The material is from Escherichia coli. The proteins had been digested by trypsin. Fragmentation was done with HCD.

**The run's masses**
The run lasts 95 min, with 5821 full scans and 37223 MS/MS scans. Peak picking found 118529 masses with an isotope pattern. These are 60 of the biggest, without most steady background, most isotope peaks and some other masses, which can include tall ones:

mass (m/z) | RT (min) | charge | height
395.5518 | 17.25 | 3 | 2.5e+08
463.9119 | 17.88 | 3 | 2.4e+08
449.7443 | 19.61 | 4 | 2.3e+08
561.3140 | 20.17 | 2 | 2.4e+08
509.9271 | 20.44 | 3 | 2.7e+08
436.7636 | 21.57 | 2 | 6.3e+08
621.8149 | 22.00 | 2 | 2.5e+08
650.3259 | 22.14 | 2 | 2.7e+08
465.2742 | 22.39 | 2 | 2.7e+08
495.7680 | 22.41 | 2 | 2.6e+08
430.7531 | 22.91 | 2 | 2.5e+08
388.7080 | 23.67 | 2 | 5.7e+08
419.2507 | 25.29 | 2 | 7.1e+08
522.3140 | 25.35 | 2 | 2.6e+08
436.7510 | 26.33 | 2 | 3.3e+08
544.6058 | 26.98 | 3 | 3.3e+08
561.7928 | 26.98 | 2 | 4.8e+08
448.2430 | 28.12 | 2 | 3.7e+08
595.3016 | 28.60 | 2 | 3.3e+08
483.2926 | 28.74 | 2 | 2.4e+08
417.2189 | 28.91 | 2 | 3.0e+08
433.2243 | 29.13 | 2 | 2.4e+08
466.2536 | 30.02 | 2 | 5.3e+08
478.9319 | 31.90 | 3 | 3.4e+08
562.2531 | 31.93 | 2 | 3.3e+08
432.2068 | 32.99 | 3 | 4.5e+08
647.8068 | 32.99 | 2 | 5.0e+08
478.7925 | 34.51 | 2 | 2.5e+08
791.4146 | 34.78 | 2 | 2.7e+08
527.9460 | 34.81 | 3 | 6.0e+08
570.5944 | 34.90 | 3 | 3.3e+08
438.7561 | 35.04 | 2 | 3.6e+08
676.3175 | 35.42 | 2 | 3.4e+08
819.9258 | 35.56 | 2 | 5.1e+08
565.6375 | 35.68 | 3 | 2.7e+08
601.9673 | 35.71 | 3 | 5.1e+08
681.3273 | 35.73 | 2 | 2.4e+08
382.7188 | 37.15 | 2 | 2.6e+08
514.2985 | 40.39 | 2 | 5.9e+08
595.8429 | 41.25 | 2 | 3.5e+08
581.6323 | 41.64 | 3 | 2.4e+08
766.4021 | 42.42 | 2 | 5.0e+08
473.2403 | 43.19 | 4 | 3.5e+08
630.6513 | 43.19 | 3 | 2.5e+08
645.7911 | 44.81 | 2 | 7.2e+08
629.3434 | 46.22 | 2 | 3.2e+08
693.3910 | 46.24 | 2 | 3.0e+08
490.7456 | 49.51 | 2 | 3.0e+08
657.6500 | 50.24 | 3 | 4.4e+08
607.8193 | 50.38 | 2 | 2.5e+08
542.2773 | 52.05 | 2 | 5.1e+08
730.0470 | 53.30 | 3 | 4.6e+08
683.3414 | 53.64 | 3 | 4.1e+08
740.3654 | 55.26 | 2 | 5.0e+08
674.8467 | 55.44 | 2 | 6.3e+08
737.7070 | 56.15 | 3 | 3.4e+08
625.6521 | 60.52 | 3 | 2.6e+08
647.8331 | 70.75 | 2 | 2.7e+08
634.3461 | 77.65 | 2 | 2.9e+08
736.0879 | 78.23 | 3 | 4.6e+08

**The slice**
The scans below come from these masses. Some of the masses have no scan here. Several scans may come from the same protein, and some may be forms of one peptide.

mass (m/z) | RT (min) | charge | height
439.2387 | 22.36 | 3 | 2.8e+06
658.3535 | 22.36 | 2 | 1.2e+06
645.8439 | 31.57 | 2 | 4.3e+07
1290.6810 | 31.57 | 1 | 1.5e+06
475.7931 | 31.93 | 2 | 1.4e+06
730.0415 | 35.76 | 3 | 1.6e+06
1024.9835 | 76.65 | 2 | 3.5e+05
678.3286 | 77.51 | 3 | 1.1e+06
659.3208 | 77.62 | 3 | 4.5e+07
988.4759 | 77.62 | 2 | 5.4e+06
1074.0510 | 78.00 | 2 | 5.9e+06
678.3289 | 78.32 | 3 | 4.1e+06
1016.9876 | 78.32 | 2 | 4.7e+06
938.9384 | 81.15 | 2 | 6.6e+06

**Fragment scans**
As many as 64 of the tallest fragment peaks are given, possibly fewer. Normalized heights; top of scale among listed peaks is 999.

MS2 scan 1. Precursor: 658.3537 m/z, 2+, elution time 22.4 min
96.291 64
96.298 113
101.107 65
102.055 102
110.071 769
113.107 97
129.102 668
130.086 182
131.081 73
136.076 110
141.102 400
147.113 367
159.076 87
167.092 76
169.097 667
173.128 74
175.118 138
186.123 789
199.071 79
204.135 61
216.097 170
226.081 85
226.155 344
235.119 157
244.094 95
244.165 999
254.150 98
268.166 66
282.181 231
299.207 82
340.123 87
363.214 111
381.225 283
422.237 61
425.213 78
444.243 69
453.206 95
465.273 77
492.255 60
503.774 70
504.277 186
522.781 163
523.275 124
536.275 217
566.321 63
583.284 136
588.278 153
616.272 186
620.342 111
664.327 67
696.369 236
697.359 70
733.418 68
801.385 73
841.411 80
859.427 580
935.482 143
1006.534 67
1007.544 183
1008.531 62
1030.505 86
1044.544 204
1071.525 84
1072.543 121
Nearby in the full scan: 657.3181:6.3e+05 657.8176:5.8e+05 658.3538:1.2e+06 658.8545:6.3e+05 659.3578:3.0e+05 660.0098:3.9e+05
Assignment: ASLK(+57.02)YLSDHPK (prob. 0.90)
Source protein: Glutamate decarboxylase beta (gadB, P69911) (or a close relative)
Fragment assignments:
imm K: 101.107
imm H: 110.071
y1-H2O: 129.102
y1-NH3: 130.086
a2: 131.081
imm Y: 136.076
y1: 147.113
b2: 159.076
y2-H2O: 226.155
int. HP: 235.119
y2: 244.165
b3-H2O: 254.150
int. LK(+57.02): 299.207
int. SDH: 340.123
y3-H2O: 363.214
y3: 381.225
int. LSDH: 453.206
y8^2: 522.781
y5: 583.284
b5: 620.342
y6: 696.369
b6: 733.418
y7-H2O: 841.411
y7: 859.427
b8: 935.482
y8: 1044.544
b9: 1072.543

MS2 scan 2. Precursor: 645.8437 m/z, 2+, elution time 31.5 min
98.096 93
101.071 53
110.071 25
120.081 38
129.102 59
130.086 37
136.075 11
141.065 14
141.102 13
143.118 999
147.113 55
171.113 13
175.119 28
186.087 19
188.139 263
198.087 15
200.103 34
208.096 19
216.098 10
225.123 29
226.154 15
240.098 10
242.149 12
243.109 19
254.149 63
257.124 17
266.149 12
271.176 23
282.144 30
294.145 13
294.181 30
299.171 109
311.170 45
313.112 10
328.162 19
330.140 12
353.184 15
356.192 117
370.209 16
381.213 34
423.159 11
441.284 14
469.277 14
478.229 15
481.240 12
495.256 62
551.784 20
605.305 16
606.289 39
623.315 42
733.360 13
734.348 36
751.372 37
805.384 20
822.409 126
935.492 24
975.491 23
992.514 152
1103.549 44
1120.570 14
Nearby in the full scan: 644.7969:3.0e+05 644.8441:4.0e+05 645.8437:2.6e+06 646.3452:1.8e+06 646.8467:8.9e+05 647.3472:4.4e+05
Assignment: (+57.02)-LQGIAQQNSFK (prob. 0.85)
Source protein: Glutamate decarboxylase beta (gadB, P69911) (or a close relative)
Fragment assignments:
imm Q: 101.071
imm F: 120.081
y1-H2O: 129.102
y1-NH3: 130.086
a1: 143.118
y1: 147.113
b1: 171.113
int. QG: 186.087
int. AQ: 200.103
int. GIA: 242.149
int. QN: 243.109
int. QQ: 257.124
a2: 271.176
b2-NH3: 282.144
y2: 294.181
b2: 299.171
int. AQQ: 328.162
int. QNS: 330.140
b3: 356.192
int. QGIA: 370.209
y3: 381.213
a4: 441.284
b4: 469.277
y4-NH3: 478.229
y4: 495.256
y10-H2O^2: 551.784
y5-H2O: 605.305
y5-NH3: 606.289
y5: 623.315
y6-H2O: 733.360
y6-NH3: 734.348
y6: 751.372
y7-NH3: 805.384
y7: 822.409
y8: 935.492
y9-NH3: 975.491
y9: 992.514
y10-NH3: 1103.549
y10: 1120.570

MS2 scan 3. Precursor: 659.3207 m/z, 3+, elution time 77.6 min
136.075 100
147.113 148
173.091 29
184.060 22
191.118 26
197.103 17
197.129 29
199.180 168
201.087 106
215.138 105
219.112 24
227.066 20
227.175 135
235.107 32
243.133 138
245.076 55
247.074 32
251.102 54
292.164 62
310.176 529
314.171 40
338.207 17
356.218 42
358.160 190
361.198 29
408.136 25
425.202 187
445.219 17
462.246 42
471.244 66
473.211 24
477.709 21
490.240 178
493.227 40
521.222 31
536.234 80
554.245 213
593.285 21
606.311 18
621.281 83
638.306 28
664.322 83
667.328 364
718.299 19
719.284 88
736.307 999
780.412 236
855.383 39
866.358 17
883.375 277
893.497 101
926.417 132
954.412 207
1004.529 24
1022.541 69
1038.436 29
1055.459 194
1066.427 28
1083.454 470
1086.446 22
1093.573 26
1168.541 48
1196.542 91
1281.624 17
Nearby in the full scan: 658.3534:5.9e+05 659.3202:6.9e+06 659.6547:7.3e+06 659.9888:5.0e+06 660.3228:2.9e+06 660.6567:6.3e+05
Assignment: RGFEMDFAELLLEDYK (prob. 0.99)
Source protein: Glutamate decarboxylase beta (gadB, P69911) (or a close relative)
Fragment assignments:
imm Y: 136.075
y1: 147.113
int. AE-CO: 173.091
int. FA-CO: 191.118
b2-NH3: 197.103
int. LL-CO: 199.180
int. AE: 201.087
int. EL-CO: 215.138
int. FA: 219.112
int. ED-H2O: 227.066
int. LL: 227.175
int. EL: 243.133
int. ED: 245.076
int. MD: 247.074
y2-H2O: 292.164
y2: 310.176
int. AEL: 314.171
int. ELL-H2O: 338.207
int. ELL: 356.218
int. LED: 358.160
b3: 361.198
int. EDY: 408.136
y3: 425.202
a4: 462.246
int. LLED: 471.244
b4-NH3: 473.211
b8^2: 477.709
b4: 490.240
int. LEDY: 521.222
y4-H2O: 536.234
y4: 554.245
a5: 593.285
b5: 621.281
y5: 667.328
b6-H2O: 718.299
b6-NH3: 719.284
b6: 736.307
y6: 780.412
a7: 855.383
b7: 883.375
y7: 893.497
a8: 926.417
b8: 954.412
y8-H2O: 1004.529
y8: 1022.541
a9: 1055.459
b9-NH3: 1066.427
b9: 1083.454
y9: 1093.573
a10: 1168.541
b10: 1196.542

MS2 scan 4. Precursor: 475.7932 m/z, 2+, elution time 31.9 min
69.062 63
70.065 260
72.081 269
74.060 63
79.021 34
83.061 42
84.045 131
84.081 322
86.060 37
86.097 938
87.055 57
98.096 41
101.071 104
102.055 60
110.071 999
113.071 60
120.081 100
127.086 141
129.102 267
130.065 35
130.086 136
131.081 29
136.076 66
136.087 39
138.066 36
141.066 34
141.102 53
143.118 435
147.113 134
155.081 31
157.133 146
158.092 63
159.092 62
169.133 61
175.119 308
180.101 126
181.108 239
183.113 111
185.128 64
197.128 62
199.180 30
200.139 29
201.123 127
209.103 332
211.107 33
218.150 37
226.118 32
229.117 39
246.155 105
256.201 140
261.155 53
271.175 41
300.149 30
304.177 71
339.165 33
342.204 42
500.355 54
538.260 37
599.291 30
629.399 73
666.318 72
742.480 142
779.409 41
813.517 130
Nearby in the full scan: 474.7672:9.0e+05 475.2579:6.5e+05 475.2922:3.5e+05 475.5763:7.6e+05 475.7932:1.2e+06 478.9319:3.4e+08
Assignment: HAIEVLIR (prob. 0.99)
Source protein: HTH-type transcriptional regulator GalS (galS, P25748)
Fragment assignments:
imm V: 72.081
imm E-H2O: 84.045
imm L/I: 86.097
imm E: 102.055
imm H: 110.071
int. AI-CO: 157.133
y1-NH3: 158.092
y1: 175.119
a2: 181.108
int. AI: 185.128
int. EV-CO: 201.123
b2: 209.103
int. EV-H2O: 211.107
b4^2: 226.118
int. EV: 229.117
y2-NH3: 271.175
b3-H2O: 304.177
int. IEV: 342.204
y4: 500.355
y5: 629.399
y6: 742.480
y7: 813.517

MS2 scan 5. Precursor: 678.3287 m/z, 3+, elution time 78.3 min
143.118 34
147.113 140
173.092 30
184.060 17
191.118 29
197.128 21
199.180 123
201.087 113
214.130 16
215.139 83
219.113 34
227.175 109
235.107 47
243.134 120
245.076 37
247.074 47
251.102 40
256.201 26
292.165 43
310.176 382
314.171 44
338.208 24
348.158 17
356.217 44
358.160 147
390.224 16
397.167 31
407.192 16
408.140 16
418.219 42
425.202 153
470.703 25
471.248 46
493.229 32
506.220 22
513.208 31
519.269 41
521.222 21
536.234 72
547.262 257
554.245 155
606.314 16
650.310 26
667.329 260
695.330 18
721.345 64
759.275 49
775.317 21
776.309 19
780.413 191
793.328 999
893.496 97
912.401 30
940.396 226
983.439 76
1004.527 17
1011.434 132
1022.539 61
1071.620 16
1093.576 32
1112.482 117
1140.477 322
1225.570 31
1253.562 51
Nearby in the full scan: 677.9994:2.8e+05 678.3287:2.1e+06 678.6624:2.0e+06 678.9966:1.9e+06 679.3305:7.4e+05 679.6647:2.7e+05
Against scan 3, the neutral mass is about 57.02 Da heavier. Shared peaks include scan 3's y2, y3, y4, y5, y6, y7, y8 and y9. Shifted by that mass: scan 3's b3 to 418.219, b4 to 547.262, b6 to 793.328, b7 to 940.396, b8 to 1011.434.
Assignment: (+57.02)-RGFEMDFAELLLEDYK (prob. 0.70)
Source protein: Glutamate decarboxylase beta (gadB, P69911) (or a close relative), if the peptide is right
Fragment assignments:
y1: 147.113
int. AE-CO: 173.092
int. FA-CO: 191.118
int. LL-CO: 199.180
int. AE: 201.087
b1: 214.130
int. EL-CO: 215.139
int. FA: 219.113
int. LL: 227.175
int. EL: 243.134
int. ED: 245.076
int. MD: 247.074
y2-H2O: 292.165
y2: 310.176
int. AEL: 314.171
int. ELL-H2O: 338.208
int. FAE: 348.158
int. ELL: 356.217
int. LED: 358.160
a3: 390.224
b6^2: 397.167
y3-H2O: 407.192
int. EDY: 408.140
b3: 418.219
y3: 425.202
b7^2: 470.703
b8^2: 506.220
a4: 519.269
int. LEDY: 521.222
y4-H2O: 536.234
b4: 547.262
y4: 554.245
y5: 667.329
b6-H2O: 775.317
b6-NH3: 776.309
y6: 780.413
b6: 793.328
y7: 893.496
a7: 912.401
b7: 940.396
a8: 983.439
y8-H2O: 1004.527
b8: 1011.434
y8: 1022.539
y9: 1093.576
a9: 1112.482
b9: 1140.477
a10: 1225.570
b10: 1253.562

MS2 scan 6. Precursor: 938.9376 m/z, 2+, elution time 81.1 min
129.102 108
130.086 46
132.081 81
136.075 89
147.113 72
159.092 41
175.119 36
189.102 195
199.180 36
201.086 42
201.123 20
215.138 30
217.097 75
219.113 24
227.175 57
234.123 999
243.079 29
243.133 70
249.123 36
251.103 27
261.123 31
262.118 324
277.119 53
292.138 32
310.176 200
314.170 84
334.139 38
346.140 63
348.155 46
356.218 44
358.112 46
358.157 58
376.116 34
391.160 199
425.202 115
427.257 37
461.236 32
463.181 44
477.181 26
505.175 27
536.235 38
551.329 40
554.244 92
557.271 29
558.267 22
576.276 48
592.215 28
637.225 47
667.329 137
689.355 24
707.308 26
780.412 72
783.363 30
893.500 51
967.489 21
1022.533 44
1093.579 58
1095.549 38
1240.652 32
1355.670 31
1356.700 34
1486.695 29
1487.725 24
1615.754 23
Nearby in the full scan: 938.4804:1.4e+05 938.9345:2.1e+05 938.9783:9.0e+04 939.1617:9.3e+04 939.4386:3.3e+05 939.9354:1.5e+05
Compared with scan 3, this peptide measures about 99.08 Da lighter. Shared peaks include that scan's y2, y3, y4, y5, y6, y7, y8 and y9. Shifted by that mass: scan 3's b3 to 262.118 (b2 here), b4 to 391.160 (b3 here), b6 to 637.225 (b5 here).
Assignment: (+57.02)-GFEMDFAELLLEDYK (prob. 0.70)
Source protein: Glutamate decarboxylase beta (gadB, P69911) (or a close relative), if the peptide is right
Fragment assignments:
y1-H2O: 129.102
y1-NH3: 130.086
imm Y: 136.075
y1: 147.113
int. LL-CO: 199.180
int. AE: 201.086
int. EL-CO: 215.138
int. FA: 219.113
int. LL: 227.175
a2: 234.123
int. EL: 243.133
int. FE-CO: 249.123
b2: 262.118
int. FE: 277.119
y2: 310.176
int. AEL: 314.170
int. DFA: 334.139
int. FAE: 348.155
int. ELL: 356.218
int. EMD: 376.116
b3: 391.160
y3: 425.202
int. AELL: 427.257
int. FAEL: 461.236
int. DFAE: 463.181
y4-H2O: 536.235
y4: 554.244
b5: 637.225
y5: 667.329
y6: 780.412
y7: 893.500
y8: 1022.533
y9: 1093.579
y10: 1240.652
y11: 1355.670
y13: 1615.754

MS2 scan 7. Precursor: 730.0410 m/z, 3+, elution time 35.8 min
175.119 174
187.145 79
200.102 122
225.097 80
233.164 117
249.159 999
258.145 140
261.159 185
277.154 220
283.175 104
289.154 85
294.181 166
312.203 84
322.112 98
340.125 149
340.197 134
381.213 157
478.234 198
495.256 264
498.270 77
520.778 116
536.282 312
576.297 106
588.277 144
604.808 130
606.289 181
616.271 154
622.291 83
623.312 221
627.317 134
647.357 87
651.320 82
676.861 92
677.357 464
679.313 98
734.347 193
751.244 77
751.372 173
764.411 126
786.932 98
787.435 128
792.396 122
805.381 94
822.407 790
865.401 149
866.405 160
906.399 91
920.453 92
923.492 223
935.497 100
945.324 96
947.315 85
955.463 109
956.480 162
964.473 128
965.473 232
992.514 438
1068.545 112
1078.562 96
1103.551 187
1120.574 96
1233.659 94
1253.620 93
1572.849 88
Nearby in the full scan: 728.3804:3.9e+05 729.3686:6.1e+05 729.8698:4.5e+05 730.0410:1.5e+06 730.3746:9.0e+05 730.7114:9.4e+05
Compared with scan 2, the neutral mass is about 897.43 Da heavier. Shared peaks include scan 2's y3, y4, y5, y6, y7, y8, y9 and y10. Moved by the same mass: that scan's b1 to 1068.545 (b8 here), b3 to 1253.620 (b10 here).
Assignment: YLSDHPK(+114.03)LQGIAQQNSFK (prob. 0.90)
Source protein: Glutamate decarboxylase beta (gadB, P69911) (or a close relative)
Fragment assignments:
int. AQ: 200.102
a2: 249.159
b2: 277.154
y2: 294.181
int. SDH-H2O: 322.112
int. SDH: 340.125
y3: 381.213
b7^2: 478.234
y4: 495.256
a5: 588.277
y5-NH3: 606.289
b5: 616.271
y5: 623.312
b10^2: 627.317
y6-NH3: 734.347
y6: 751.372
y13^2: 786.932
y13^2 M+1: 787.435
y7-NH3: 805.381
y7: 822.407
y8: 935.497
b7: 955.463
y16^2: 956.480
y9: 992.514
b8: 1068.545
y10-NH3: 1103.551
y10: 1120.574
y11: 1233.659
b10: 1253.620
y13: 1572.849

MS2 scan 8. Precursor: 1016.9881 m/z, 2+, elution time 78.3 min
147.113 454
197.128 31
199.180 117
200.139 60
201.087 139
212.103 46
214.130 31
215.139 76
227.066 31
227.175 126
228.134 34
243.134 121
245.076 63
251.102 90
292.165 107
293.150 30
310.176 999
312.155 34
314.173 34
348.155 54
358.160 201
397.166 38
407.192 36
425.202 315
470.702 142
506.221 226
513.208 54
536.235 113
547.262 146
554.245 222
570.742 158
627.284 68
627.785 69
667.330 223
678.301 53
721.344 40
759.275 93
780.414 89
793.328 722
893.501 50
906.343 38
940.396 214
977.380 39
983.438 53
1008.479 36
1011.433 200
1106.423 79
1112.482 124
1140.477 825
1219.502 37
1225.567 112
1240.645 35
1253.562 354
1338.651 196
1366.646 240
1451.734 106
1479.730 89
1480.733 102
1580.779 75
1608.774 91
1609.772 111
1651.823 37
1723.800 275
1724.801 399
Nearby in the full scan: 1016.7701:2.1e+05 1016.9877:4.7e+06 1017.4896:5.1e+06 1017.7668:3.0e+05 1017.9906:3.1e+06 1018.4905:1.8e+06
Assignment: (+57.02)-RGFEMDFAELLLEDYK (prob. 0.40); RGFE(+57.02)MDFAELLLEDYK (prob. 0.15)
These differ only in where the modification sits.
Source protein: Glutamate decarboxylase beta (gadB, P69911) (or a close relative), if the peptide is right
Fragment assignments for the first candidate:
y1: 147.113
int. LL-CO: 199.180
int. AE: 201.087
b1: 214.130
int. EL-CO: 215.139
int. ED-H2O: 227.066
int. LL: 227.175
int. EL: 243.134
int. ED: 245.076
y2-H2O: 292.165
y2-NH3: 293.150
y2: 310.176
int. AEL: 314.173
int. FAE: 348.155
int. LED: 358.160
y3-H2O: 407.192
y3: 425.202
b8^2: 506.221
y4-H2O: 536.235
b4: 547.262
y4: 554.245
b9^2: 570.742
b10^2: 627.284
b10^2 M+1: 627.785
y5: 667.330
b5: 678.301
y6: 780.414
b6: 793.328
y7: 893.501
b7: 940.396
a8: 983.438
precursor-NH3^2: 1008.479
b8: 1011.433
a9: 1112.482
b9: 1140.477
a10: 1225.567
y10: 1240.645
b10: 1253.562
y11-NH3: 1338.651
b11: 1366.646
a12: 1451.734
b12: 1479.730
b12 M+1: 1480.733
a13: 1580.779
b13: 1608.774
b13 M+1: 1609.772
b14: 1723.800
b14 M+1: 1724.801

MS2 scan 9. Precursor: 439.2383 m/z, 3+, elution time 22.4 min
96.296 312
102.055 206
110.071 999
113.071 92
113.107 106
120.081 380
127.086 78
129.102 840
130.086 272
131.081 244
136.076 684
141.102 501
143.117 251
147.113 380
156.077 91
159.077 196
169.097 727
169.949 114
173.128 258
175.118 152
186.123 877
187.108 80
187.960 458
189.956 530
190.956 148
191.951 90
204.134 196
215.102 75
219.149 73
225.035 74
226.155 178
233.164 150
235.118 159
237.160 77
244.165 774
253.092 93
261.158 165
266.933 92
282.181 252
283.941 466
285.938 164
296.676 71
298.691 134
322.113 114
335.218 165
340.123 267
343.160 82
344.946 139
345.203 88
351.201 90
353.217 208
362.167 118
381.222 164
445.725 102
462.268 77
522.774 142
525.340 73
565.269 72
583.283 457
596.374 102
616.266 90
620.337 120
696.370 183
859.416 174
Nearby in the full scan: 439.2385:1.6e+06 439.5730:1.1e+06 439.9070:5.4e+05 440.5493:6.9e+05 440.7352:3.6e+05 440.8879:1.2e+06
The same neutral mass as scan 1, at another charge and at about the same time. Shared peaks include that scan's b5, y1, y2, y3, y5, y6, y7 and y8^2.
Assignment: ASLK(+57.02)YLSDHPK (prob. 0.85)
Source protein: Glutamate decarboxylase beta (gadB, P69911) (or a close relative)
Fragment assignments:
imm H: 110.071
y1-H2O: 129.102
y1-NH3: 130.086
a2: 131.081
imm Y: 136.076
y1: 147.113
b2: 159.077
y2-H2O: 226.155
y2: 244.165
int. SDH-H2O: 322.113
int. SDH: 340.123
y3: 381.222
int. LK(+57.02)Y: 462.268
y8^2: 522.774
y5-H2O: 565.269
y5: 583.283
b5: 620.337
y6: 696.370
y7: 859.416

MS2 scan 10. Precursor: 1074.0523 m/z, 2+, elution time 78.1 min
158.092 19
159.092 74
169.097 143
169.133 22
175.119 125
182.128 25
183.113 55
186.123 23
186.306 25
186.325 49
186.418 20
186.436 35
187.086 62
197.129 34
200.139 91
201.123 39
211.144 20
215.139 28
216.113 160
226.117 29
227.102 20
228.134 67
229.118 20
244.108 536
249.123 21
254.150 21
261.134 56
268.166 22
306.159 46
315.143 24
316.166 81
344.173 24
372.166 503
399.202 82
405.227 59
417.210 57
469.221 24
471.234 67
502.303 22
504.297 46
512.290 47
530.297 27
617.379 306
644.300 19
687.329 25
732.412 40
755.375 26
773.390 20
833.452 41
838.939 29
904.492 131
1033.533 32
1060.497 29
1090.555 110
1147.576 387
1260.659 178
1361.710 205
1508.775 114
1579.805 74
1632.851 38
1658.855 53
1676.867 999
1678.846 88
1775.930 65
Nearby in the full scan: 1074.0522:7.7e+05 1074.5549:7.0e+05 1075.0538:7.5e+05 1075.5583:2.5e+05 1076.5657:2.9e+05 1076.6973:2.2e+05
Assignment: GWQVPAFTLGGEATDIVVMR (prob. 0.99)
Source protein: Glutamate decarboxylase beta (gadB, P69911) (or a close relative)
Fragment assignments:
y1-NH3: 158.092
imm W: 159.092
int. PA: 169.097
int. VP-CO: 169.133
y1: 175.119
int. VP: 197.129
int. QV-CO: 200.139
int. DI-CO: 201.123
int. TL: 215.139
a2: 216.113
int. QV: 228.134
int. DI: 229.118
b2: 244.108
int. FT: 249.123
int. VPA: 268.166
y2: 306.159
int. WQ: 315.143
int. PAF: 316.166
a3: 344.173
b3: 372.166
y3: 405.227
int. PAFT: 417.210
b4: 471.234
y4: 504.297
int. PAFTL: 530.297
y5: 617.379
y6: 732.412
y7: 833.452
y16^2: 838.939
y8: 904.492
y9: 1033.533
y10: 1090.555
y11: 1147.576
y12: 1260.659
y13: 1361.710
y14: 1508.775
y15: 1579.805
y16-H2O: 1658.855
y16: 1676.867
y17: 1775.930

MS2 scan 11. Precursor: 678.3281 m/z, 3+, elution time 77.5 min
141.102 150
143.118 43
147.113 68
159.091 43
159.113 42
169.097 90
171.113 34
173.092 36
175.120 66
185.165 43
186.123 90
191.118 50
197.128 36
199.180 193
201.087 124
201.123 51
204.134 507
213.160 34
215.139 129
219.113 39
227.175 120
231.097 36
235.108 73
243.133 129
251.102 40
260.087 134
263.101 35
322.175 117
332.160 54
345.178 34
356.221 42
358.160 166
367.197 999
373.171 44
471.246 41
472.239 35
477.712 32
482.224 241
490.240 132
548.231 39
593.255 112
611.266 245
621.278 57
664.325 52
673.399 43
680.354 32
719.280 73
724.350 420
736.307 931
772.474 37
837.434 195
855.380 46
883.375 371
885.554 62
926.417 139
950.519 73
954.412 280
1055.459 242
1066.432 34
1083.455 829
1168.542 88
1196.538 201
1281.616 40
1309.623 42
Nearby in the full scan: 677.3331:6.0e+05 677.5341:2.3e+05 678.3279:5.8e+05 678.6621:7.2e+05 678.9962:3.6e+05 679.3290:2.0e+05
Relative to scan 3, the neutral mass is about 57.02 Da heavier. Recurring here: scan 3's b4, b5, b6, b7, b8, b8^2, b9 and b10. Shifted by that mass: scan 3's y1 to 204.134, y2 to 367.197, y3 to 482.224, y4 to 611.266, y5 to 724.350.
Assignment: RGFEMDFAELLLEDYK(+57.02) (prob. 0.75)
Source protein: Glutamate decarboxylase beta (gadB, P69911) (or a close relative), if the peptide is right
Fragment assignments:
int. AE-CO: 173.092
y1-H2O: 186.123
int. FA-CO: 191.118
int. LL-CO: 199.180
int. AE: 201.087
y1: 204.134
int. EL-CO: 215.139
int. FA: 219.113
int. LL: 227.175
int. DF-CO: 235.108
int. EL: 243.133
int. DF: 263.101
int. LED: 358.160
y2: 367.197
int. LLED: 471.246
b8^2: 477.712
y3: 482.224
b4: 490.240
y4-H2O: 593.255
y4: 611.266
b5: 621.278
b6-NH3: 719.280
y5: 724.350
b6: 736.307
y6: 837.434
a7: 855.380
b7: 883.375
a8: 926.417
y7: 950.519
b8: 954.412
a9: 1055.459
b9-NH3: 1066.432
b9: 1083.455
a10: 1168.542
b10: 1196.538
b11: 1309.623

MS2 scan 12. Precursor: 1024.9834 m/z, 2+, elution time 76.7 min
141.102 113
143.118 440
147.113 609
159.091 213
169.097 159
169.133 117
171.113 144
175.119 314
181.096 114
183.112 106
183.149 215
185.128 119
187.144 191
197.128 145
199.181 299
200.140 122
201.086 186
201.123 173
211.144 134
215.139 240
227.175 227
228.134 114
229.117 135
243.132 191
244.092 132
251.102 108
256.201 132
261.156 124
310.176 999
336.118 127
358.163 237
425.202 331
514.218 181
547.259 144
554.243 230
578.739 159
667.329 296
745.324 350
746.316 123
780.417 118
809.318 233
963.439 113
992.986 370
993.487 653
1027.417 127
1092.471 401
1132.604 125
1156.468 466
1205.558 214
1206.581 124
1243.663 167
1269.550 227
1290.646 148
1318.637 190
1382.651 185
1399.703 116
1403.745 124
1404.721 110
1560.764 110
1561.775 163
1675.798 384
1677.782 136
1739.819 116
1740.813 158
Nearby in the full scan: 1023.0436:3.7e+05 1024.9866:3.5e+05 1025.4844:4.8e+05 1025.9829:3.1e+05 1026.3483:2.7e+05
Compared with scan 3, the neutral mass is about 73.01 Da heavier. The peaks in common include scan 3's y1, y2, y3, y4, y5 and y6. Shifted by that mass, divided by the ion's charge: that scan's b6 to 809.318, b8 to 1027.417, b8^2 to 514.218, b9 to 1156.468, b10 to 1269.550.
Assignment: (+57.02)-RGFEM(+15.99)DFAELLLEDYK (prob. 0.60); RGFE(+57.02)M(+15.99)DFAELLLEDYK (prob. 0.05)
These differ only in where the modification sits.
Source protein: Glutamate decarboxylase beta (gadB, P69911) (or a close relative), if the peptide is right
Fragment assignments for the first candidate:
y1: 147.113
y2: 310.176
int. LED: 358.163
y3: 425.202
b8^2: 514.218
b4: 547.259
y4: 554.243
b9^2: 578.739
y5: 667.329
b6-CH4SO: 745.324
y6: 780.417
b6: 809.318
precursor-CH4SO^2: 992.986
precursor-CH4SO^2 M+1: 993.487
b8: 1027.417
b9-CH4SO: 1092.471
b9: 1156.468
b10-CH4SO: 1205.558
b10: 1269.550
b11-CH4SO: 1318.637
b11: 1382.651
b13-CH4SO: 1560.764
b13-CH4SO M+1: 1561.775
b14-CH4SO: 1675.798
b14: 1739.819
b14 M+1: 1740.813

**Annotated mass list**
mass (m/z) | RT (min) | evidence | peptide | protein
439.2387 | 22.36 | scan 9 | ASLK(+57.02)YLSDHPK | gadB (or a close relative)
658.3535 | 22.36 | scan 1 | ASLK(+57.02)YLSDHPK | gadB (or a close relative)
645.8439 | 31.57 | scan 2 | (+57.02)-LQGIAQQNSFK | gadB (or a close relative)
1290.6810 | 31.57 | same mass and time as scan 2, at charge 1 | (+57.02)-LQGIAQQNSFK | gadB (or a close relative)
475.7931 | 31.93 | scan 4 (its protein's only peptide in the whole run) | HAIEVLIR | galS (rests on one peptide)
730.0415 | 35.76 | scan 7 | YLSDHPK(+114.03)LQGIAQQNSFK | gadB (or a close relative)
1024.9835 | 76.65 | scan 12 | (+57.02)-RGFEM(+15.99)DFAELLLEDYK (uncertain) | gadB (or a close relative), if the peptide is right
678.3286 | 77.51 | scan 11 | RGFEMDFAELLLEDYK(+57.02) (uncertain) | gadB (or a close relative), if the peptide is right
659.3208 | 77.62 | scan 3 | RGFEMDFAELLLEDYK | gadB (or a close relative)
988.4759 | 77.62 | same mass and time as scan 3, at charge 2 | RGFEMDFAELLLEDYK | gadB (or a close relative)
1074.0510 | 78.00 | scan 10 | GWQVPAFTLGGEATDIVVMR | gadB (or a close relative)
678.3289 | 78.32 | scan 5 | (+57.02)-RGFEMDFAELLLEDYK (uncertain) | gadB (or a close relative), if the peptide is right
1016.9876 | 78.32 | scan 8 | (+57.02)-RGFEMDFAELLLEDYK (only a guess) | gadB (or a close relative), if the peptide is right
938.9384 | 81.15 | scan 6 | (+57.02)-GFEMDFAELLLEDYK (uncertain) | gadB (or a close relative), if the peptide is right

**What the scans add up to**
- Scans 1, 2, 3, 7, 9 and 10: 5 peptides of Glutamate decarboxylase beta (gadB, P69911). These scans cover residues 403-422 and 427-464 of its 466 residues. Each could also come from a close relative. Scans 5, 6, 8, 11 and 12 may belong here too.